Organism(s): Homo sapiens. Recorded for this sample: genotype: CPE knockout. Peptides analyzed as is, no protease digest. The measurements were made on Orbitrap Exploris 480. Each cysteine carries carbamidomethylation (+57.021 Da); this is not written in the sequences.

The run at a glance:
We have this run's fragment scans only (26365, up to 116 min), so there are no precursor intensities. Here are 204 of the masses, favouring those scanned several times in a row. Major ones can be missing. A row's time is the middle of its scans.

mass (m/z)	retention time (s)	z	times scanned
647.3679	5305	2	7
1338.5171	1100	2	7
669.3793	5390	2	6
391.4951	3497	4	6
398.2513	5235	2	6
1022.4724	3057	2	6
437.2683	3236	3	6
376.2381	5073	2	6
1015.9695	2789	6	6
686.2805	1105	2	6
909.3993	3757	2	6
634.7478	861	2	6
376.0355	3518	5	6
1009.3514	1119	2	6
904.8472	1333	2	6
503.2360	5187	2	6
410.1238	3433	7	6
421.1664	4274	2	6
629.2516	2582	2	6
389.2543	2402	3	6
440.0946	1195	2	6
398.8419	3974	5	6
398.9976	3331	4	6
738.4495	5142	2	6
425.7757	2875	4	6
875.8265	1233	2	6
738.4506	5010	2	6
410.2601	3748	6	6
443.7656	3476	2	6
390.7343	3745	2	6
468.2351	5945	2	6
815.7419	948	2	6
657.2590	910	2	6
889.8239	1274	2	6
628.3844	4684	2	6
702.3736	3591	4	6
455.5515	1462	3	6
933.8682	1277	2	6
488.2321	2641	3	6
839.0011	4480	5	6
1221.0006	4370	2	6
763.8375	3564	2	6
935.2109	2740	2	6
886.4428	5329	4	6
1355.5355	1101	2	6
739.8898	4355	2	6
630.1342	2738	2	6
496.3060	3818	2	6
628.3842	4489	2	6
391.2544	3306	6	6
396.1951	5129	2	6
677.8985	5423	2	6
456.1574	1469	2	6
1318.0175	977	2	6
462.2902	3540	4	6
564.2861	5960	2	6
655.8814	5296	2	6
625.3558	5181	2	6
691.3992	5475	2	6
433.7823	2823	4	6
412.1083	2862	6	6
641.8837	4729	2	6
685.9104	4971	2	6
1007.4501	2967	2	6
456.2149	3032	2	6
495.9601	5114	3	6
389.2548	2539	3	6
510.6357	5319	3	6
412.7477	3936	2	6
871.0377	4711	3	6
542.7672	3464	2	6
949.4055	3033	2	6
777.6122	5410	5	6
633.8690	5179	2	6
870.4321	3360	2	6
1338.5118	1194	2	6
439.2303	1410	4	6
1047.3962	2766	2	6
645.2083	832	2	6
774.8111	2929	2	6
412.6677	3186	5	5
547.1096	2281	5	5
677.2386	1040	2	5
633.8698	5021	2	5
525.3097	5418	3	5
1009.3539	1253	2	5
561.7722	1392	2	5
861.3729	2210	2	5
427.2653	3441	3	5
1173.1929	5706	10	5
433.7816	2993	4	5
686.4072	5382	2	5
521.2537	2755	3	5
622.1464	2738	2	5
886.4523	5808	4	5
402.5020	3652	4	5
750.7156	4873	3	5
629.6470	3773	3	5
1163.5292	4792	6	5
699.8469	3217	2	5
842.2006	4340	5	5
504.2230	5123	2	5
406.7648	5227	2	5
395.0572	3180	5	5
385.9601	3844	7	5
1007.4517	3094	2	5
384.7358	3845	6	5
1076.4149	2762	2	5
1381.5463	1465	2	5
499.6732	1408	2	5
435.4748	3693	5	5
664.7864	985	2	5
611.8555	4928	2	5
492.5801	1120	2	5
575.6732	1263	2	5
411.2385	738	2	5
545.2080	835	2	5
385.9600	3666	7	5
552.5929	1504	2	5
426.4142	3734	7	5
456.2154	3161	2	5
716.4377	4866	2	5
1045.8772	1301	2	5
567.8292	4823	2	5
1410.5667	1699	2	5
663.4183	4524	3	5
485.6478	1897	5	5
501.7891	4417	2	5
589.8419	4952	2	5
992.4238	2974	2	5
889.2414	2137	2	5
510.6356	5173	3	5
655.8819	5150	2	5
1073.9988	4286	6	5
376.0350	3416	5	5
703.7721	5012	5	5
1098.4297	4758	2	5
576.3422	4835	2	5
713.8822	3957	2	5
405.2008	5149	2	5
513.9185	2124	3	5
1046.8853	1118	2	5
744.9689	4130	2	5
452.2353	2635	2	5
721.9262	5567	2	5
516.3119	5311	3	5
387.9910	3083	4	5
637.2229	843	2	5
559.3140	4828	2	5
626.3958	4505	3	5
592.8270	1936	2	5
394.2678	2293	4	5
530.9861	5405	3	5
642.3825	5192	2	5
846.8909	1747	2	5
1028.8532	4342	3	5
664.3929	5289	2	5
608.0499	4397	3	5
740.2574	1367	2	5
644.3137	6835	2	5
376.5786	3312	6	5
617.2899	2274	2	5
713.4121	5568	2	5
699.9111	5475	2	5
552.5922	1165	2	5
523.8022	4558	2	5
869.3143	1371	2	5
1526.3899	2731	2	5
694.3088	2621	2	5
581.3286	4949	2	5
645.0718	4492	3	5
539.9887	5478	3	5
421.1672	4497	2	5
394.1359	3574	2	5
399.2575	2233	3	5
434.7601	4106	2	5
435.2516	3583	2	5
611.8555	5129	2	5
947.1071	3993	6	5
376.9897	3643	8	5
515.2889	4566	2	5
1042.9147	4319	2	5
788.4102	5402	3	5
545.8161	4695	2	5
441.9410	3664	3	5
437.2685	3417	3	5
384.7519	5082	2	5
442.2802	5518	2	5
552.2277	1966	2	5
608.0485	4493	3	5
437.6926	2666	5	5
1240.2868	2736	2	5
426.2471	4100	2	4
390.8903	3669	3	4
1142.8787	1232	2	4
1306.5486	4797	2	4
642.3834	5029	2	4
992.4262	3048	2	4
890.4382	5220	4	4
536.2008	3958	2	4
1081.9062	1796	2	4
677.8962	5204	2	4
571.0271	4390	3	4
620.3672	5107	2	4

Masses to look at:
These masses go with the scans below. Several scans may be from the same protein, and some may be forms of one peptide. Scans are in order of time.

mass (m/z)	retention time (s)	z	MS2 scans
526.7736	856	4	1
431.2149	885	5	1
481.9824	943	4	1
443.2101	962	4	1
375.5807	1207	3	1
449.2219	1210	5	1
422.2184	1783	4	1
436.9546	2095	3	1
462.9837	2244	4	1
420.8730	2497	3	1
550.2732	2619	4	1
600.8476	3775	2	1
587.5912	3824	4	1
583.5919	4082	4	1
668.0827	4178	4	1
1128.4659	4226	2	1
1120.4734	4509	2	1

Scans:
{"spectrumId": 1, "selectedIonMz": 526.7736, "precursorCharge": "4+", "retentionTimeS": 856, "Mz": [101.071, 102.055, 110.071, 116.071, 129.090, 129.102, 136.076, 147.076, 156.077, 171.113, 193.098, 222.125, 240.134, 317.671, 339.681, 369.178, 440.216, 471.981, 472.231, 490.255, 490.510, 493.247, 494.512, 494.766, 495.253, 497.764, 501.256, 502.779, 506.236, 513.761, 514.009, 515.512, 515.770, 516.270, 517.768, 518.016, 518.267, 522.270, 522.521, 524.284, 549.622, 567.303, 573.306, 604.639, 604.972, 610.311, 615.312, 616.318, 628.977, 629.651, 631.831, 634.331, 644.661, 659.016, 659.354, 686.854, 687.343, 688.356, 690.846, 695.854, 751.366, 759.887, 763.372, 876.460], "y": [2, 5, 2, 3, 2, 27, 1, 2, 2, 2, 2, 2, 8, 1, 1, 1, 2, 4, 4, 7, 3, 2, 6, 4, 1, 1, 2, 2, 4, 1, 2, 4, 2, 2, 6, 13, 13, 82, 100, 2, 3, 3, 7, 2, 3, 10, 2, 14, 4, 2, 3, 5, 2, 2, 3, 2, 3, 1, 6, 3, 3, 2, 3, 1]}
Proposed sequence: EKEAKQQEEKIEKMRAE
Confidence in the match: very strong, 99%
Other candidates: n/a
Fragment matches:
m/z 101.071: Imm-Q
m/z 102.055: a1
m/z 240.134: b2-H2O
m/z 317.671: y5^2
m/z 369.178: b3-H2O
m/z 440.216: b4-H2O
m/z 494.512: y16^4
m/z 494.766: y16^4 iso1
m/z 502.779: y8^2
m/z 506.236: y4
m/z 522.270: parent-H2O^4
m/z 522.521: parent-NH3^4
m/z 549.622: y13^3
m/z 567.303: y9^2
m/z 573.306: y14^3
m/z 616.318: y15^3
m/z 631.831: y10^2
m/z 634.331: y5
m/z 659.016: y16^3
m/z 659.354: y16^3 iso1
m/z 686.854: y11-H2O^2
m/z 687.343: y11-NH3^2
m/z 695.854: y11^2
m/z 751.366: y12-NH3^2
m/z 759.887: y12^2
m/z 763.372: y6
m/z 876.460: y7

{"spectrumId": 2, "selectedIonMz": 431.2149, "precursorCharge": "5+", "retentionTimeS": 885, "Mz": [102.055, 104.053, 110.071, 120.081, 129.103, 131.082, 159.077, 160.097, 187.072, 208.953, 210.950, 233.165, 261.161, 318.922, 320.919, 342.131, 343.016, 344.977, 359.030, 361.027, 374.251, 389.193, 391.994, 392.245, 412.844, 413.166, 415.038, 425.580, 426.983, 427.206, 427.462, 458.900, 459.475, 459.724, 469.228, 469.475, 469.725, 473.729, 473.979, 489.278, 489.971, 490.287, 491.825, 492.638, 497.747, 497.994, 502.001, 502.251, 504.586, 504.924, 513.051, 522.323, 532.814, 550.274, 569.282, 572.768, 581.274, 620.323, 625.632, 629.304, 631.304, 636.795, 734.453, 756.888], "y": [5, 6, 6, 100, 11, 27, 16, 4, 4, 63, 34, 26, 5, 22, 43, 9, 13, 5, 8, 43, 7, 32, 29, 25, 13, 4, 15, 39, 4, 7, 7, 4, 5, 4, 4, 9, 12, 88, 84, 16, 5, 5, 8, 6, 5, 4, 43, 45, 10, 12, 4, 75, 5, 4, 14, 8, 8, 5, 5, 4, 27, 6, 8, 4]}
Proposed sequence: FLGEGHHRVQENQMDKAR
Confidence in the match: strong, 90%
Other candidates: n/a
Fragment matches:
m/z 102.055: Imm-E
m/z 104.053: Imm-M
m/z 110.071: Imm-H
m/z 120.081: Imm-F
m/z 233.165: a2
m/z 261.161: b2
m/z 374.251: y3
m/z 458.900: y11^3
m/z 489.278: y4
m/z 504.586: y12^3
m/z 504.924: y12^3 iso1
m/z 550.274: y13^3
m/z 569.282: y14^3
m/z 620.323: y5
m/z 631.304: y16^3

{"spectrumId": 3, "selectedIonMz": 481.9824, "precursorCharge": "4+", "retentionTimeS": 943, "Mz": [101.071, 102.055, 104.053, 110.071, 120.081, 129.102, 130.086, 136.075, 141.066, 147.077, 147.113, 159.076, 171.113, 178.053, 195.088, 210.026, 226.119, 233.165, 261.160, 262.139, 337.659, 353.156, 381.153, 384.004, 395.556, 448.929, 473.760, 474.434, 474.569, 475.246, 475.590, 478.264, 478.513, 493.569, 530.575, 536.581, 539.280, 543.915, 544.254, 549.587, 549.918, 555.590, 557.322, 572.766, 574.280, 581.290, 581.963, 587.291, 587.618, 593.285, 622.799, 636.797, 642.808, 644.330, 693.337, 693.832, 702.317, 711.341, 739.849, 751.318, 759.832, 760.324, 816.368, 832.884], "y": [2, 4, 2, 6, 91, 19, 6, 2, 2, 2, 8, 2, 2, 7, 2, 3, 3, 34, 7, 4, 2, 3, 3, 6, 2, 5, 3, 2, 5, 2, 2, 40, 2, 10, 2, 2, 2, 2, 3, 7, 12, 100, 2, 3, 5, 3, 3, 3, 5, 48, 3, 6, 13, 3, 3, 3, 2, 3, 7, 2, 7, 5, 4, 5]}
Compared with scan 2, the neutral mass is about 227.14 Da lighter. Shared peaks include that scan's b2. Shifted by that mass, divided by the ion's charge: scan 2's y3 to 147.113 (y1 here), y4 to 262.139 (y2 here), y13^3 to 474.569 (y11^3 here), y14^3 to 493.569 (y12^3 here), y16^3 to 555.590 (y14^3 here).
Proposed sequence: FLGEGHHRVQENQMDK
Confidence in the match: very strong, 99%
Other candidates: n/a
Fragment matches:
m/z 101.071: Imm-Q
m/z 102.055: Imm-E
m/z 104.053: Imm-M
m/z 110.071: Imm-H
m/z 120.081: Imm-F
m/z 129.102: y1-H2O
m/z 130.086: y1-NH3
m/z 147.113: y1
m/z 171.113: int(LG)
m/z 195.088: int(GH)
m/z 233.165: a2
m/z 261.160: b2
m/z 262.139: y2
m/z 381.153: int(GEGH)
m/z 474.569: y11^3
m/z 493.569: y12^3
m/z 536.581: y13^3
m/z 555.590: y14^3
m/z 574.280: y9^2
m/z 593.285: y15^3
m/z 642.808: y10^2
m/z 693.832: b12-H2O^2
m/z 711.341: y11^2
m/z 739.849: y12^2
m/z 832.884: y14^2

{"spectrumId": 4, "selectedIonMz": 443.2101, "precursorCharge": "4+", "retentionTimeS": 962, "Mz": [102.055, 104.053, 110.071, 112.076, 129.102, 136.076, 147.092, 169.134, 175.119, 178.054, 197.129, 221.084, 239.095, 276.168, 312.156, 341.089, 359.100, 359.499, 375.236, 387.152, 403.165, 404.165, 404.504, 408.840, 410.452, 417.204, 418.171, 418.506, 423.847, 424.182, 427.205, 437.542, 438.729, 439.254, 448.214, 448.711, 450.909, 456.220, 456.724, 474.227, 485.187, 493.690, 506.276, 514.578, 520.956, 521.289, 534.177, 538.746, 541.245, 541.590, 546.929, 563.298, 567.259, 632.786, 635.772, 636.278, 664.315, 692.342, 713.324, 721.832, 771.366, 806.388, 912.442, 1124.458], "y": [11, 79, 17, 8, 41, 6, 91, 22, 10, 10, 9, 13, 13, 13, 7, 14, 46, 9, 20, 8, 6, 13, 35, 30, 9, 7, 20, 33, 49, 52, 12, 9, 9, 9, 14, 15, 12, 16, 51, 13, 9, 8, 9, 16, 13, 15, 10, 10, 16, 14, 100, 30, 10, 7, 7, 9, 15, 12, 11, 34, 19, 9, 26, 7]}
Proposed sequence: MPVDNRNHNEGMVTR
Confidence in the match: very strong, 99%
Other candidates: n/a
Fragment matches:
m/z 102.055: Imm-E
m/z 104.053: Imm-M
m/z 110.071: Imm-H
m/z 175.119: y1
m/z 276.168: y2
m/z 312.156: int(PVD)
m/z 375.236: y3
m/z 410.452: y14^4
m/z 506.276: y4
m/z 514.578: y13^3
m/z 546.929: y14^3
m/z 563.298: y5
m/z 632.786: b11^2
m/z 664.315: y11^2
m/z 692.342: y6
m/z 713.324: y12-NH3^2
m/z 721.832: y12^2
m/z 771.366: y13^2
m/z 806.388: y7

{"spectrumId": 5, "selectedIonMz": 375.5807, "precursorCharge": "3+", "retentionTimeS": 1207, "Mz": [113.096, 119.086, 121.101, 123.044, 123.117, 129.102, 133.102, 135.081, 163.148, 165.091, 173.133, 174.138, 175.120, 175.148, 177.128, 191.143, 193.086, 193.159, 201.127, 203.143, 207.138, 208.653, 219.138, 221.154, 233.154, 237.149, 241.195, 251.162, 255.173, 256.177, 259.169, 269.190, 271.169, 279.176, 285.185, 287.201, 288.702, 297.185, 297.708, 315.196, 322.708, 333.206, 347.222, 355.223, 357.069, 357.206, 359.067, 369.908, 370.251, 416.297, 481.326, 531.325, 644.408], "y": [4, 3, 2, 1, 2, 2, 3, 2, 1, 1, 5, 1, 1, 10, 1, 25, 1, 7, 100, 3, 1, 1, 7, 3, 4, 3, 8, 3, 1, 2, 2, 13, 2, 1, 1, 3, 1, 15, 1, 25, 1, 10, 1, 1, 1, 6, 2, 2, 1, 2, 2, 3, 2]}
Proposed sequence: RVPKLDLKR
Confidence in the match: strong, 90%
Other candidates: n/a
Fragment matches:
m/z 175.120: y1
m/z 208.653: y3^2
m/z 256.177: b2
m/z 288.702: b5-H2O^2
m/z 297.708: b5^2
m/z 322.708: y5^2
m/z 355.223: b6^2
m/z 369.908: parent-NH3^3
m/z 416.297: y3
m/z 481.326: b4
m/z 531.325: y4
m/z 644.408: y5

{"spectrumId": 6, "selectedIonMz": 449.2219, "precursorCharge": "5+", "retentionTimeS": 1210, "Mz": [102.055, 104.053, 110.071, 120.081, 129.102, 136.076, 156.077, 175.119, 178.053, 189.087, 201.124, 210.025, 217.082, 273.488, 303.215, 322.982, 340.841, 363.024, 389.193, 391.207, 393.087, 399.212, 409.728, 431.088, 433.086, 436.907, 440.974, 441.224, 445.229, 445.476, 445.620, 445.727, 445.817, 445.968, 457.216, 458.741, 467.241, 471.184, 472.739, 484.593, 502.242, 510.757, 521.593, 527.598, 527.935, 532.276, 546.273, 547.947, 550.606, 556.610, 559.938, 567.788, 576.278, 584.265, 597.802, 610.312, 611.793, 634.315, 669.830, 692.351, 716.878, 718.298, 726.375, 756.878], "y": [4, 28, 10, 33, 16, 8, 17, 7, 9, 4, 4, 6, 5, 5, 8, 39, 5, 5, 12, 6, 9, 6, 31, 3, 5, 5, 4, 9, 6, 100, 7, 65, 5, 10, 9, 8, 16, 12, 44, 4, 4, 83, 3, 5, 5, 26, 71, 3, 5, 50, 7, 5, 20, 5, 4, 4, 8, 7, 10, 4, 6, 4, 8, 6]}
Proposed sequence: GRGGEPRAYFMSDTREEKR
Confidence in the match: very strong, 99%
Other candidates: n/a
Fragment matches:
m/z 102.055: Imm-E
m/z 104.053: Imm-M
m/z 120.081: Imm-F
m/z 136.076: Imm-Y
m/z 156.077: b4-NH3^2
m/z 175.119: y1
m/z 189.087: int(DT-CO)
m/z 217.082: int(DT)
m/z 273.488: y6^3
m/z 303.215: y2
m/z 340.841: y8^3
m/z 391.207: b8^2
m/z 409.728: y6^2
m/z 445.620: parent-H2O^5
m/z 445.817: parent-NH3^5
m/z 457.216: b5
m/z 467.241: y7^2
m/z 472.739: b9^2
m/z 502.242: y8-NH3^2
m/z 510.757: y8^2
m/z 546.273: b10^2
m/z 576.278: y9^2
m/z 611.793: b11^2

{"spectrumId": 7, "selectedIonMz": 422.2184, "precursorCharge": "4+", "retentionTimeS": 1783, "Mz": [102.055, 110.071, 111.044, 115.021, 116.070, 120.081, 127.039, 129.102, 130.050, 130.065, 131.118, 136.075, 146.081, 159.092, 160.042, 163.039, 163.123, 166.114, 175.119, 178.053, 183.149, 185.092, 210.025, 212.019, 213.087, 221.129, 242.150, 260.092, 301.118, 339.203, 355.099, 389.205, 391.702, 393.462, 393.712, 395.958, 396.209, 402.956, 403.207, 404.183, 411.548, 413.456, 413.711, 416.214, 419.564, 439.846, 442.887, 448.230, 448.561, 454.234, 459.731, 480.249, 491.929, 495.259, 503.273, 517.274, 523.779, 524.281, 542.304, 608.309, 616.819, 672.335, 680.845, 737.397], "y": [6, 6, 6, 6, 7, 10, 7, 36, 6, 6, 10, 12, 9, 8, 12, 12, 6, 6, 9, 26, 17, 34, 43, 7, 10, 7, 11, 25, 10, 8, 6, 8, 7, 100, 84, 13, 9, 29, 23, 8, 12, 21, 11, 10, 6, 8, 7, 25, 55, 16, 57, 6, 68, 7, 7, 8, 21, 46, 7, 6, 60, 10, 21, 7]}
Proposed sequence: DPLQWKSSHFERR
Confidence in the match: very strong, 99%
Other candidates: n/a
Fragment matches:
m/z 102.055: Imm-E
m/z 110.071: Imm-H
m/z 120.081: Imm-F
m/z 159.092: Imm-W
m/z 166.114: y2^2
m/z 175.119: y1
m/z 185.092: a2
m/z 213.087: b2
m/z 339.203: int(PLQ)
m/z 393.462: y12^4
m/z 393.712: y12^4 iso1
m/z 411.548: y9^3
m/z 416.214: y6^2
m/z 454.234: b4
m/z 459.731: y7^2
m/z 491.929: y11^3
m/z 523.779: y8^2
m/z 524.281: y12^3
m/z 608.309: y9-NH3^2
m/z 616.819: y9^2
m/z 672.335: y10-NH3^2
m/z 680.845: y10^2
m/z 737.397: y11^2

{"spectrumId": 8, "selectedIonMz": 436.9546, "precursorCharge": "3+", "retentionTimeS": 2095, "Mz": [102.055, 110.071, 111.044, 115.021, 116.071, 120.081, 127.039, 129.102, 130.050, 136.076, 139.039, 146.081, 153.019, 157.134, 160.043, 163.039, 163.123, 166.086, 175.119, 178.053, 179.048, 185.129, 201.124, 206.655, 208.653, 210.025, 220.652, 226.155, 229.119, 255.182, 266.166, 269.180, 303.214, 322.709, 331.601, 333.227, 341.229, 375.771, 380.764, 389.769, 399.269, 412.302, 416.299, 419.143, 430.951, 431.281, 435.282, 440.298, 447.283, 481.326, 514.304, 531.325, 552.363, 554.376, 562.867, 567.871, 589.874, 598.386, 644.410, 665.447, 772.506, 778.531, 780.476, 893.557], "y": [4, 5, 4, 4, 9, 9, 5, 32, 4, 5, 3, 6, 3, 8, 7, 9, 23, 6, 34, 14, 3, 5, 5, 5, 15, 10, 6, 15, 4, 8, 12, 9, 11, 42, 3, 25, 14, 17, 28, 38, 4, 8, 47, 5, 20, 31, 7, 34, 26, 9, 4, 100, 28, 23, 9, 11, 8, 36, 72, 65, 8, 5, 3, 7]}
Against scan 5, this peptide measures about 184.12 Da heavier. The peaks in common include that scan's y1, y3, y3^2, y4, y5 and y5^2. Shifted by that mass, divided by the ion's charge: that scan's b2 to 440.298 (b4 here), b4 to 665.447 (b6 here), b5^2 to 389.769 (b7^2 here), b6^2 to 447.283 (b8^2 here).
Proposed sequence: LARVPKLDLKR
Confidence in the match: very strong, 99%
Other candidates: n/a
Fragment matches:
m/z 157.134: a2
m/z 175.119: y1
m/z 185.129: b2
m/z 201.124: int(LD-CO)
m/z 208.653: y3^2
m/z 220.652: b4^2
m/z 226.155: int(PK)
m/z 229.119: int(LD)
m/z 266.166: y4^2
m/z 269.180: b5^2
m/z 303.214: y2
m/z 322.709: y5^2
m/z 333.227: b6^2
m/z 341.229: b3
m/z 380.764: b7-H2O^2
m/z 389.769: b7^2
m/z 399.269: y3-NH3
m/z 412.302: a4
m/z 416.299: y3
m/z 430.951: parent-H2O^3
m/z 431.281: parent-NH3^3
m/z 435.282: y7^2
m/z 440.298: b4
m/z 447.283: b8^2
m/z 481.326: int(RVPK)
m/z 514.304: y4-NH3
m/z 531.325: y4
m/z 562.867: y9^2
m/z 567.871: b10^2
m/z 589.874: y10-NH3^2
m/z 598.386: y10^2
m/z 644.410: y5
m/z 665.447: b6
m/z 772.506: y6
m/z 778.531: b7
m/z 893.557: b8

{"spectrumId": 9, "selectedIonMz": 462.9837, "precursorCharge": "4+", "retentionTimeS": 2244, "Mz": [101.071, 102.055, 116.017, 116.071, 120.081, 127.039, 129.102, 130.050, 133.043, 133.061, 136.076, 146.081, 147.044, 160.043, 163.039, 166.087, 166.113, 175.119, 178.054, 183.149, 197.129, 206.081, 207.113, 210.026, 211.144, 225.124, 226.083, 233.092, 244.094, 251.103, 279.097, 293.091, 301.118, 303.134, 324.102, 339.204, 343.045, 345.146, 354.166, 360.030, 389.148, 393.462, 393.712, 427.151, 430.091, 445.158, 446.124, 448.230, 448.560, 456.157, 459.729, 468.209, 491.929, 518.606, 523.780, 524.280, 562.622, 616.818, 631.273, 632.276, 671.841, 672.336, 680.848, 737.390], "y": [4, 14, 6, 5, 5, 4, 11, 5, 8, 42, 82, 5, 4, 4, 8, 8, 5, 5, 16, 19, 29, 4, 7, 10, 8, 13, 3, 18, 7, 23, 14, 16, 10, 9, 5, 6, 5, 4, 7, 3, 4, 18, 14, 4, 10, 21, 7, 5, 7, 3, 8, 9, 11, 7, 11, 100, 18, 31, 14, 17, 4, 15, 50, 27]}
Relative to scan 7, the neutral mass is about 163.06 Da heavier. Recurring here: that scan's y7^2, y8^2, y9^2, y10^2, y11^2, y11^3, y12^3 and y12^4.
Proposed sequence: YDPLQWKSSHFERR
Confidence in the match: very strong, 99%
Other candidates: n/a
Fragment matches:
m/z 101.071: Imm-Q
m/z 102.055: Imm-E
m/z 120.081: Imm-F
m/z 136.076: Imm-Y
m/z 166.113: y2^2
m/z 175.119: y1
m/z 183.149: int(PL-CO)
m/z 211.144: int(PL)
m/z 251.103: a2
m/z 279.097: b2
m/z 339.204: int(PLQ)
m/z 393.462: y12^4
m/z 393.712: y12^4 iso1
m/z 459.729: y7^2
m/z 491.929: y11^3
m/z 523.780: y8^2
m/z 524.280: y12^3
m/z 562.622: y13^3
m/z 616.818: y9^2
m/z 671.841: y10-H2O^2
m/z 672.336: y10-NH3^2
m/z 680.848: y10^2
m/z 737.390: y11^2

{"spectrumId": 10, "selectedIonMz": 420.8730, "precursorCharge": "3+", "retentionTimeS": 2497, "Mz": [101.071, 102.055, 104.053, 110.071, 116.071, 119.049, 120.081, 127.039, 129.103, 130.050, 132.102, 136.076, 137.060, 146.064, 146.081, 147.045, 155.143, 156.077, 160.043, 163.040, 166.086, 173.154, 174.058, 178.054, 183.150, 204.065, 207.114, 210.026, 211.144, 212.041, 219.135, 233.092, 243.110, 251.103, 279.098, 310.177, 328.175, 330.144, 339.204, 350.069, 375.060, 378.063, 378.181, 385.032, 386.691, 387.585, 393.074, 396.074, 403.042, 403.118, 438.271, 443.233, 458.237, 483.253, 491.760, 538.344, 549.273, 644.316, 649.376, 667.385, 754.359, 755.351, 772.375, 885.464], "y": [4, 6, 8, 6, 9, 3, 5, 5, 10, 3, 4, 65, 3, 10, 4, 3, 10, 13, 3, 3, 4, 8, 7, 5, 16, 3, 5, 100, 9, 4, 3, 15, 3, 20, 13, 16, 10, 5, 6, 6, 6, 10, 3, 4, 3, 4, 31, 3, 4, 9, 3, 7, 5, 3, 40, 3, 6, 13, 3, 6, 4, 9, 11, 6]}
Against scan 9, the neutral mass is about 588.31 Da lighter. Shared peaks include scan 9's b2. Moved by the same mass, divided by the ion's charge: scan 9's y10^2 to 386.691 (y6^2 here), y11^2 to 443.233 (y7^2 here), y12^3 to 328.175 (y8^3 here).
Proposed sequence: YDPLQWKSSH
Confidence in the match: very strong, 99%
Other candidates: n/a
Fragment matches:
m/z 101.071: Imm-Q
m/z 110.071: Imm-H
m/z 136.076: Imm-Y
m/z 156.077: y1
m/z 243.110: y2
m/z 251.103: a2
m/z 279.098: b2
m/z 328.175: y8^3
m/z 330.144: y3
m/z 339.204: int(PLQ)
m/z 378.181: y6-NH3^2
m/z 386.691: y6^2
m/z 443.233: y7^2
m/z 458.237: y4
m/z 491.760: y8^2
m/z 549.273: y9^2
m/z 644.316: y5
m/z 754.359: y6-H2O
m/z 755.351: y6-NH3
m/z 772.375: y6
m/z 885.464: y7

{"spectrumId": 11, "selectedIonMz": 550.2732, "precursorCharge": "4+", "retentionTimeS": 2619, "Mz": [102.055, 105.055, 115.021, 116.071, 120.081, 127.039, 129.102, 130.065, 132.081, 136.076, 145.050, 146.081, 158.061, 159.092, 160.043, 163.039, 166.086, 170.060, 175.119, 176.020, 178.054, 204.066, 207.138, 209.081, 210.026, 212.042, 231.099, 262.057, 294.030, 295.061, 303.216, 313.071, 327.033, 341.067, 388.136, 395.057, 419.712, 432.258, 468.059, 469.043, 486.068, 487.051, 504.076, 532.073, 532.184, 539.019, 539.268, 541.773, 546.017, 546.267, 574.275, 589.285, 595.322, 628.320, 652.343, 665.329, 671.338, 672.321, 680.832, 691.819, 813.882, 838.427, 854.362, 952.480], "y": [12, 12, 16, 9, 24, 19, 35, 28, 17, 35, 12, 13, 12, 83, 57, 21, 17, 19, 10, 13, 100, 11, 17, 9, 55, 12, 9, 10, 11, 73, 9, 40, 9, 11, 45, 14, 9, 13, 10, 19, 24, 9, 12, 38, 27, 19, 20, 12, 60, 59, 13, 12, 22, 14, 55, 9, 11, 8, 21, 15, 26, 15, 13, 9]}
Proposed sequence: WEKKPFSEDVNWGYEKR
Confidence in the match: very strong, 99%
Other candidates: n/a
Fragment matches:
m/z 102.055: Imm-E
m/z 120.081: Imm-F
m/z 136.076: Imm-Y
m/z 159.092: Imm-W
m/z 175.119: y1
m/z 303.216: y2
m/z 419.712: y6^2
m/z 432.258: y3
m/z 546.017: parent-NH3^4
m/z 546.267: parent-NH3^4 iso1
m/z 574.275: b9^2
m/z 595.322: y4
m/z 628.320: y15^3
m/z 652.343: y5
m/z 671.338: y16^3
m/z 672.321: b11-NH3^2
m/z 680.832: b11^2
m/z 691.819: y11^2
m/z 813.882: y13^2
m/z 838.427: y6
m/z 952.480: y7

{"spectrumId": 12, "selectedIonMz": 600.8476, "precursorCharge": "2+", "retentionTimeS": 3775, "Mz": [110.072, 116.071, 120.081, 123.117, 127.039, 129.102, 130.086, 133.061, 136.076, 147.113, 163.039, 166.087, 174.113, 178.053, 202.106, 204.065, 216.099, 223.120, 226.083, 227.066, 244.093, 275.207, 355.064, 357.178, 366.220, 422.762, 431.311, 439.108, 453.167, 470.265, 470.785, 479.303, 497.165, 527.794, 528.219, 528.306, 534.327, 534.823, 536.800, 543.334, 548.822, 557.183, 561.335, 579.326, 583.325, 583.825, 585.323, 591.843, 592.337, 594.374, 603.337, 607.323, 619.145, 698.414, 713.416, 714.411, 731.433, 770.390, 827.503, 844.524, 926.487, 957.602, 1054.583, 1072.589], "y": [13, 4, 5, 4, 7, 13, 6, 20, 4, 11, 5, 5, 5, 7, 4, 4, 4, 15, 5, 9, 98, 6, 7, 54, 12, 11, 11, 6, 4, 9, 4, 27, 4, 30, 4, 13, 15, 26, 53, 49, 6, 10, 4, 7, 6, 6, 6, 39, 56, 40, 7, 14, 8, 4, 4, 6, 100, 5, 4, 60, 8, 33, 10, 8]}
Proposed sequence: DQLLHYRKK
Confidence in the match: very strong, 99%
Other candidates: n/a
Fragment matches:
m/z 110.072: Imm-H
m/z 129.102: y1-H2O
m/z 130.086: y1-NH3
m/z 136.076: Imm-Y
m/z 147.113: y1
m/z 216.099: a2
m/z 226.083: b2-H2O
m/z 227.066: b2-NH3
m/z 244.093: b2
m/z 275.207: y2
m/z 357.178: b3
m/z 366.220: y5^2
m/z 422.762: y6^2
m/z 431.311: y3
m/z 470.265: b4
m/z 479.303: y7^2
m/z 527.794: b8^2
m/z 534.823: y8-NH3^2
m/z 543.334: y8^2
m/z 579.326: a5
m/z 585.323: int(HYRK)
m/z 591.843: parent-H2O^2
m/z 592.337: parent-NH3^2
m/z 594.374: y4
m/z 607.323: b5
m/z 714.411: y5-NH3
m/z 731.433: y5
m/z 770.390: b6
m/z 844.524: y6
m/z 926.487: b7
m/z 957.602: y7
m/z 1054.583: b8

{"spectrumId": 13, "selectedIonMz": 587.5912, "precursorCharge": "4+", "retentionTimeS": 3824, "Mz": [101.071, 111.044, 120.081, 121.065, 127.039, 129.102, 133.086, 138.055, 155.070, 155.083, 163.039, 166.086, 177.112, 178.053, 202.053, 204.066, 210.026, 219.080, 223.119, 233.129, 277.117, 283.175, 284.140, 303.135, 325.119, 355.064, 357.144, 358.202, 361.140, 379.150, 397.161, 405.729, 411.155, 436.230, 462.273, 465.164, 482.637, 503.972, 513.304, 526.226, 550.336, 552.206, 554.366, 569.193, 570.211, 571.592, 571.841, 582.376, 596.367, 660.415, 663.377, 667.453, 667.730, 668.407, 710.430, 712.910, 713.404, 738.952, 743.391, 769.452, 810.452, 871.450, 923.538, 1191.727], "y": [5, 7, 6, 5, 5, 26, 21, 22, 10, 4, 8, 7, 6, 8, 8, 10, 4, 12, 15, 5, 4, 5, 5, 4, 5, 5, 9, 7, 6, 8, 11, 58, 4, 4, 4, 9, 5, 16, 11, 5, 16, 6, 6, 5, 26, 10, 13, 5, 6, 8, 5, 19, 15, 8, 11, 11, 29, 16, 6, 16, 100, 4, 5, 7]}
Proposed sequence: AM[Oxidation]KPWIQPKTKVIPYVRYL
Confidence in the match: very strong, 99%
Other candidates: n/a
Fragment matches:
m/z 101.071: Imm-Q
m/z 155.083: b2-CH4SO
m/z 219.080: b2
m/z 283.175: b3-CH4SO
m/z 284.140: int(PW)
m/z 405.729: y6^2
m/z 436.230: b7^2
m/z 462.273: y7^2
m/z 513.304: b13^3
m/z 550.336: y4
m/z 554.366: int(PKTKV)
m/z 571.592: parent-CH4SO^4
m/z 571.841: parent-CH4SO^4 iso1
m/z 663.377: b11^2
m/z 667.453: int(PKTKVI)
m/z 667.730: y16^3
m/z 710.430: y17^3
m/z 712.910: b12^2
m/z 713.404: y5
m/z 738.952: y12^2
m/z 743.391: b6
m/z 769.452: b13^2
m/z 810.452: y6
m/z 871.450: b7
m/z 923.538: y7

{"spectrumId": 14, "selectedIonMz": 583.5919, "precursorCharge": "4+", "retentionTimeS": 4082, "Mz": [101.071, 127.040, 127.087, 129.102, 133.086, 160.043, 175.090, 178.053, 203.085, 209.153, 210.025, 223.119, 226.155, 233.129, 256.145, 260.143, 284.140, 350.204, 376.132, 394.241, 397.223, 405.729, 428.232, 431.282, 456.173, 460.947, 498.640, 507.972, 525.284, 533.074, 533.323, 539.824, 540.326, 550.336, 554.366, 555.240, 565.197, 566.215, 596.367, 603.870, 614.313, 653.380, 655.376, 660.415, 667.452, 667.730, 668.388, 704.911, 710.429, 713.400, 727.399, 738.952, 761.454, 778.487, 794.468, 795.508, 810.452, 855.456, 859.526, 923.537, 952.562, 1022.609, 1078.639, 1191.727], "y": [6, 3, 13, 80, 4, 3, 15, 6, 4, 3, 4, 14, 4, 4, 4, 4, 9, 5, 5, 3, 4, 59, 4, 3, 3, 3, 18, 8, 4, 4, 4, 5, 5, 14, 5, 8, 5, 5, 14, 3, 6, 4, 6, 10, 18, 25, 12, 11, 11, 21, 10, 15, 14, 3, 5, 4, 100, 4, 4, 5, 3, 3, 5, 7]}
Relative to scan 13, this peptide measures about 16.00 Da lighter. Recurring here: that scan's y4, y5, y6, y6^2, y7, y12^2, y16^3 and y17^3. Moved by the same mass, divided by the ion's charge: that scan's b2 to 203.085, b6 to 727.399, b7 to 855.456, b11^2 to 655.376, b12^2 to 704.911.
Proposed sequence: AMKPWIQPKTKVIPYVRYL
Confidence in the match: very strong, 99%
Other candidates: n/a
Fragment matches:
m/z 101.071: Imm-Q
m/z 175.090: a2
m/z 203.085: b2
m/z 226.155: int(KP)
m/z 256.145: int(PW-CO)
m/z 260.143: int(MK)
m/z 284.140: int(PW)
m/z 397.223: int(PWI)
m/z 405.729: y6^2
m/z 428.232: b4
m/z 507.972: b13^3
m/z 525.284: int(PWIQ)
m/z 533.074: y17^4
m/z 533.323: y17^4 iso1
m/z 540.326: b14^3
m/z 550.336: y4
m/z 554.366: int(PKTKV)
m/z 614.313: b5
m/z 655.376: b11^2
m/z 667.452: int(PKTKVI)
m/z 667.730: y16^3
m/z 704.911: b12^2
m/z 710.429: y17^3
m/z 713.400: y5
m/z 727.399: b6
m/z 738.952: y12^2
m/z 761.454: b13^2
m/z 794.468: y13-NH3^2
m/z 810.452: y6
m/z 855.456: b7
m/z 859.526: y14^2
m/z 923.537: y7
m/z 952.562: y15^2
m/z 1022.609: y8

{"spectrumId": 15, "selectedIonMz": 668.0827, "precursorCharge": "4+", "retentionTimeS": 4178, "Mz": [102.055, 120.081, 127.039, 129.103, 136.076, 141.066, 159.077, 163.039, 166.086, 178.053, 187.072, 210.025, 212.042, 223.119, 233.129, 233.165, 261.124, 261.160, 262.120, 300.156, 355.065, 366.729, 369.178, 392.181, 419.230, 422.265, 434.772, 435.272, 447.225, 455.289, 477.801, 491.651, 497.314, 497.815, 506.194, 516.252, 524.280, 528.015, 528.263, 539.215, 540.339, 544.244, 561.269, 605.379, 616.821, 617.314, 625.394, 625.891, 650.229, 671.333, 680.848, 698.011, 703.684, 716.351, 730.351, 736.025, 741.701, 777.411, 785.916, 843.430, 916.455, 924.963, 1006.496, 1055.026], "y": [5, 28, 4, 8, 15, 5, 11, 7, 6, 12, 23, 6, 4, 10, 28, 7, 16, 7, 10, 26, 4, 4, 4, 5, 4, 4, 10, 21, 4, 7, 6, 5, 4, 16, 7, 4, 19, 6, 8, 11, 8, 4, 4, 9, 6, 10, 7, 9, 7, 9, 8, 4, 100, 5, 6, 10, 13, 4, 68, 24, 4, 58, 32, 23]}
Against scan 9, this peptide measures about 820.40 Da heavier. Recurring here: scan 9's y9^2, y10^2 and y12^3.
Proposed sequence: GELFNPYYDPLQWKSSHFERR
Confidence in the match: very strong, 99%
Other candidates: n/a
Fragment matches:
m/z 102.055: Imm-E
m/z 120.081: Imm-F
m/z 136.076: Imm-Y
m/z 159.077: a2
m/z 187.072: b2
m/z 233.129: int(PY-CO)
m/z 233.165: int(LF-CO)
m/z 261.124: int(PY)
m/z 261.160: int(LF)
m/z 262.120: int(FN)
m/z 300.156: b3
m/z 419.230: a4
m/z 447.225: b4
m/z 524.280: y12^3
m/z 539.215: int(PYYD)
m/z 544.244: b5-NH3
m/z 561.269: b5
m/z 616.821: y9^2
m/z 671.333: y15^3
m/z 680.848: y10^2
m/z 703.684: y16^3
m/z 741.701: y17^3
m/z 777.411: y12-NH3^2
m/z 785.916: y12^2
m/z 843.430: y13^2
m/z 916.455: y14-NH3^2
m/z 924.963: y14^2
m/z 1006.496: y15^2
m/z 1055.026: y16^2

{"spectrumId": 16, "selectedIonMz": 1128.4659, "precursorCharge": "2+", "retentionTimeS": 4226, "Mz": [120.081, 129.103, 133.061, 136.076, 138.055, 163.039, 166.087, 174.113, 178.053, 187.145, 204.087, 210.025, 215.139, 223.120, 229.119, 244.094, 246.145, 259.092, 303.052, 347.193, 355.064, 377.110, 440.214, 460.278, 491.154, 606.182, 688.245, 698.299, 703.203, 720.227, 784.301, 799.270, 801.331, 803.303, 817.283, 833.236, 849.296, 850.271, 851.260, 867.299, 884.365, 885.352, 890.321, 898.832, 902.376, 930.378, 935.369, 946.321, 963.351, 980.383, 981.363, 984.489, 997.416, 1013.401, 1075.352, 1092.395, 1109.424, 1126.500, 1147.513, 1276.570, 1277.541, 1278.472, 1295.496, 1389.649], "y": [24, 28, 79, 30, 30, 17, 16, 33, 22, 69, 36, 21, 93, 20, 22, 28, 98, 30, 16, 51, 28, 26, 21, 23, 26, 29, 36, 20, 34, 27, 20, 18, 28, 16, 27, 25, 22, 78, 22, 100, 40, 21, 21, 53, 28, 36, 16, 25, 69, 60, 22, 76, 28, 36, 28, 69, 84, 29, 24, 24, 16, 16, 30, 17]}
Proposed sequence: DNM[Oxidation]NDNFLEGEEENELTLN
Confidence in the match: very strong, 99%
Other candidates: n/a
Fragment matches:
m/z 120.081: Imm-F
m/z 133.061: y1
m/z 187.145: int(LT-CO)
m/z 215.139: int(LT)
m/z 229.119: y2-NH3
m/z 244.094: int(EN)
m/z 246.145: y2
m/z 259.092: int(EE)
m/z 347.193: y3
m/z 377.110: b3
m/z 460.278: y4
m/z 491.154: b4
m/z 606.182: b5
m/z 703.203: b6-NH3
m/z 720.227: b6
m/z 803.303: b7-CH4SO
m/z 849.296: b7-H2O
m/z 850.271: b7-NH3
m/z 867.299: b7
m/z 963.351: b8-NH3
m/z 980.383: b8
m/z 1092.395: b9-NH3
m/z 1109.424: b9
m/z 1147.513: y10
m/z 1276.570: y11
m/z 1278.472: b11-NH3
m/z 1295.496: b11
m/z 1389.649: y12

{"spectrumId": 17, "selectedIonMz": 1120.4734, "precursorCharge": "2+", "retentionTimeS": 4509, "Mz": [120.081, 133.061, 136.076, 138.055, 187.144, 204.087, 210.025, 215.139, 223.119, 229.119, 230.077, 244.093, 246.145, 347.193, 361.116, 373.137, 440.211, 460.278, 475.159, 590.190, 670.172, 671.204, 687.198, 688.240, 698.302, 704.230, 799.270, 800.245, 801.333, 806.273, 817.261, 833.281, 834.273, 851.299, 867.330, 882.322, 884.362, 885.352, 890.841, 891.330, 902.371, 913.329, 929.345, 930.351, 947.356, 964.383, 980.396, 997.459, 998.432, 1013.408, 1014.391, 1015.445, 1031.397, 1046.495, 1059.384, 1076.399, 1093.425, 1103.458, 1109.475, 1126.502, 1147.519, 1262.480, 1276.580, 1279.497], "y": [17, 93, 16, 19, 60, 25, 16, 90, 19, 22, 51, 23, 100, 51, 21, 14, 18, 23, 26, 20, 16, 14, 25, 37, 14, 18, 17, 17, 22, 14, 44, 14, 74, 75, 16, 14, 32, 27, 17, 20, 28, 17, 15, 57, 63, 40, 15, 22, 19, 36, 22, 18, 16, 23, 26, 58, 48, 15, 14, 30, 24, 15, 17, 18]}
Compared with scan 16, the neutral mass is about 15.98 Da lighter. Recurring here: scan 16's y1, y2, y3, y4 and y10. Shifted by that mass: that scan's b3 to 361.116, b4 to 475.159, b5 to 590.190, b6 to 704.230, b7 to 851.299.
Proposed sequence: DNMNDNFLEGEEENELTLN
Confidence in the match: very strong, 99%
Other candidates: n/a
Fragment matches:
m/z 120.081: Imm-F
m/z 133.061: y1
m/z 187.144: int(LT-CO)
m/z 215.139: int(LT)
m/z 229.119: y2-NH3
m/z 230.077: b2
m/z 244.093: int(EN)
m/z 246.145: y2
m/z 347.193: y3
m/z 361.116: b3
m/z 373.137: int(EEN)
m/z 460.278: y4
m/z 475.159: b4
m/z 590.190: b5
m/z 687.198: b6-NH3
m/z 704.230: b6
m/z 833.281: b7-H2O
m/z 834.273: b7-NH3
m/z 851.299: b7
m/z 947.356: b8-NH3
m/z 964.383: b8
m/z 1076.399: b9-NH3
m/z 1093.425: b9
m/z 1147.519: y10
m/z 1279.497: b11

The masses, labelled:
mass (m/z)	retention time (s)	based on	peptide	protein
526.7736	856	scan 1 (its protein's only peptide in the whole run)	EKEAKQQEEKIEKMRAE	TBCA (rests on one peptide)
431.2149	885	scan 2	FLGEGHHRVQENQMDKAR	CHGB
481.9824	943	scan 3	FLGEGHHRVQENQMDK	CHGB
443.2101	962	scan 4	MPVDNRNHNEGMVTR	CHGB
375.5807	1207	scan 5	RVPKLDLKR	CHGB
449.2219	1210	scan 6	GRGGEPRAYFMSDTREEKR	CHGB
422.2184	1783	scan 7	DPLQWKSSHFERR	CHGB
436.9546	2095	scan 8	LARVPKLDLKR	CHGB
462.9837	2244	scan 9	YDPLQWKSSHFERR	CHGB
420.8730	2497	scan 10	YDPLQWKSSH	CHGB
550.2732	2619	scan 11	WEKKPFSEDVNWGYEKR	CHGB
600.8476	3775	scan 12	DQLLHYRKK	CHGB
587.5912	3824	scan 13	AM[Oxidation]KPWIQPKTKVIPYVRYL	CSN1S2 of Bos taurus, a contaminant
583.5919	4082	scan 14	AMKPWIQPKTKVIPYVRYL	CSN1S2 of Bos taurus, a contaminant
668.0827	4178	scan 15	GELFNPYYDPLQWKSSHFERR	CHGB
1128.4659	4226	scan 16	DNM[Oxidation]NDNFLEGEEENELTLN	CHGB
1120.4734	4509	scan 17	DNMNDNFLEGEEENELTLN	CHGB

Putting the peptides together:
- Scans 2, 3, 4, 5, 6, 7, 8, 9, 10, 11, 12, 15, 16 and 17: 13 peptides of Secretogranin-1 (CHGB, P05060). These scans cover residues 21-35, 421-457, 519-558, 571-587, 589-599 and 608-616 of its 677 residues.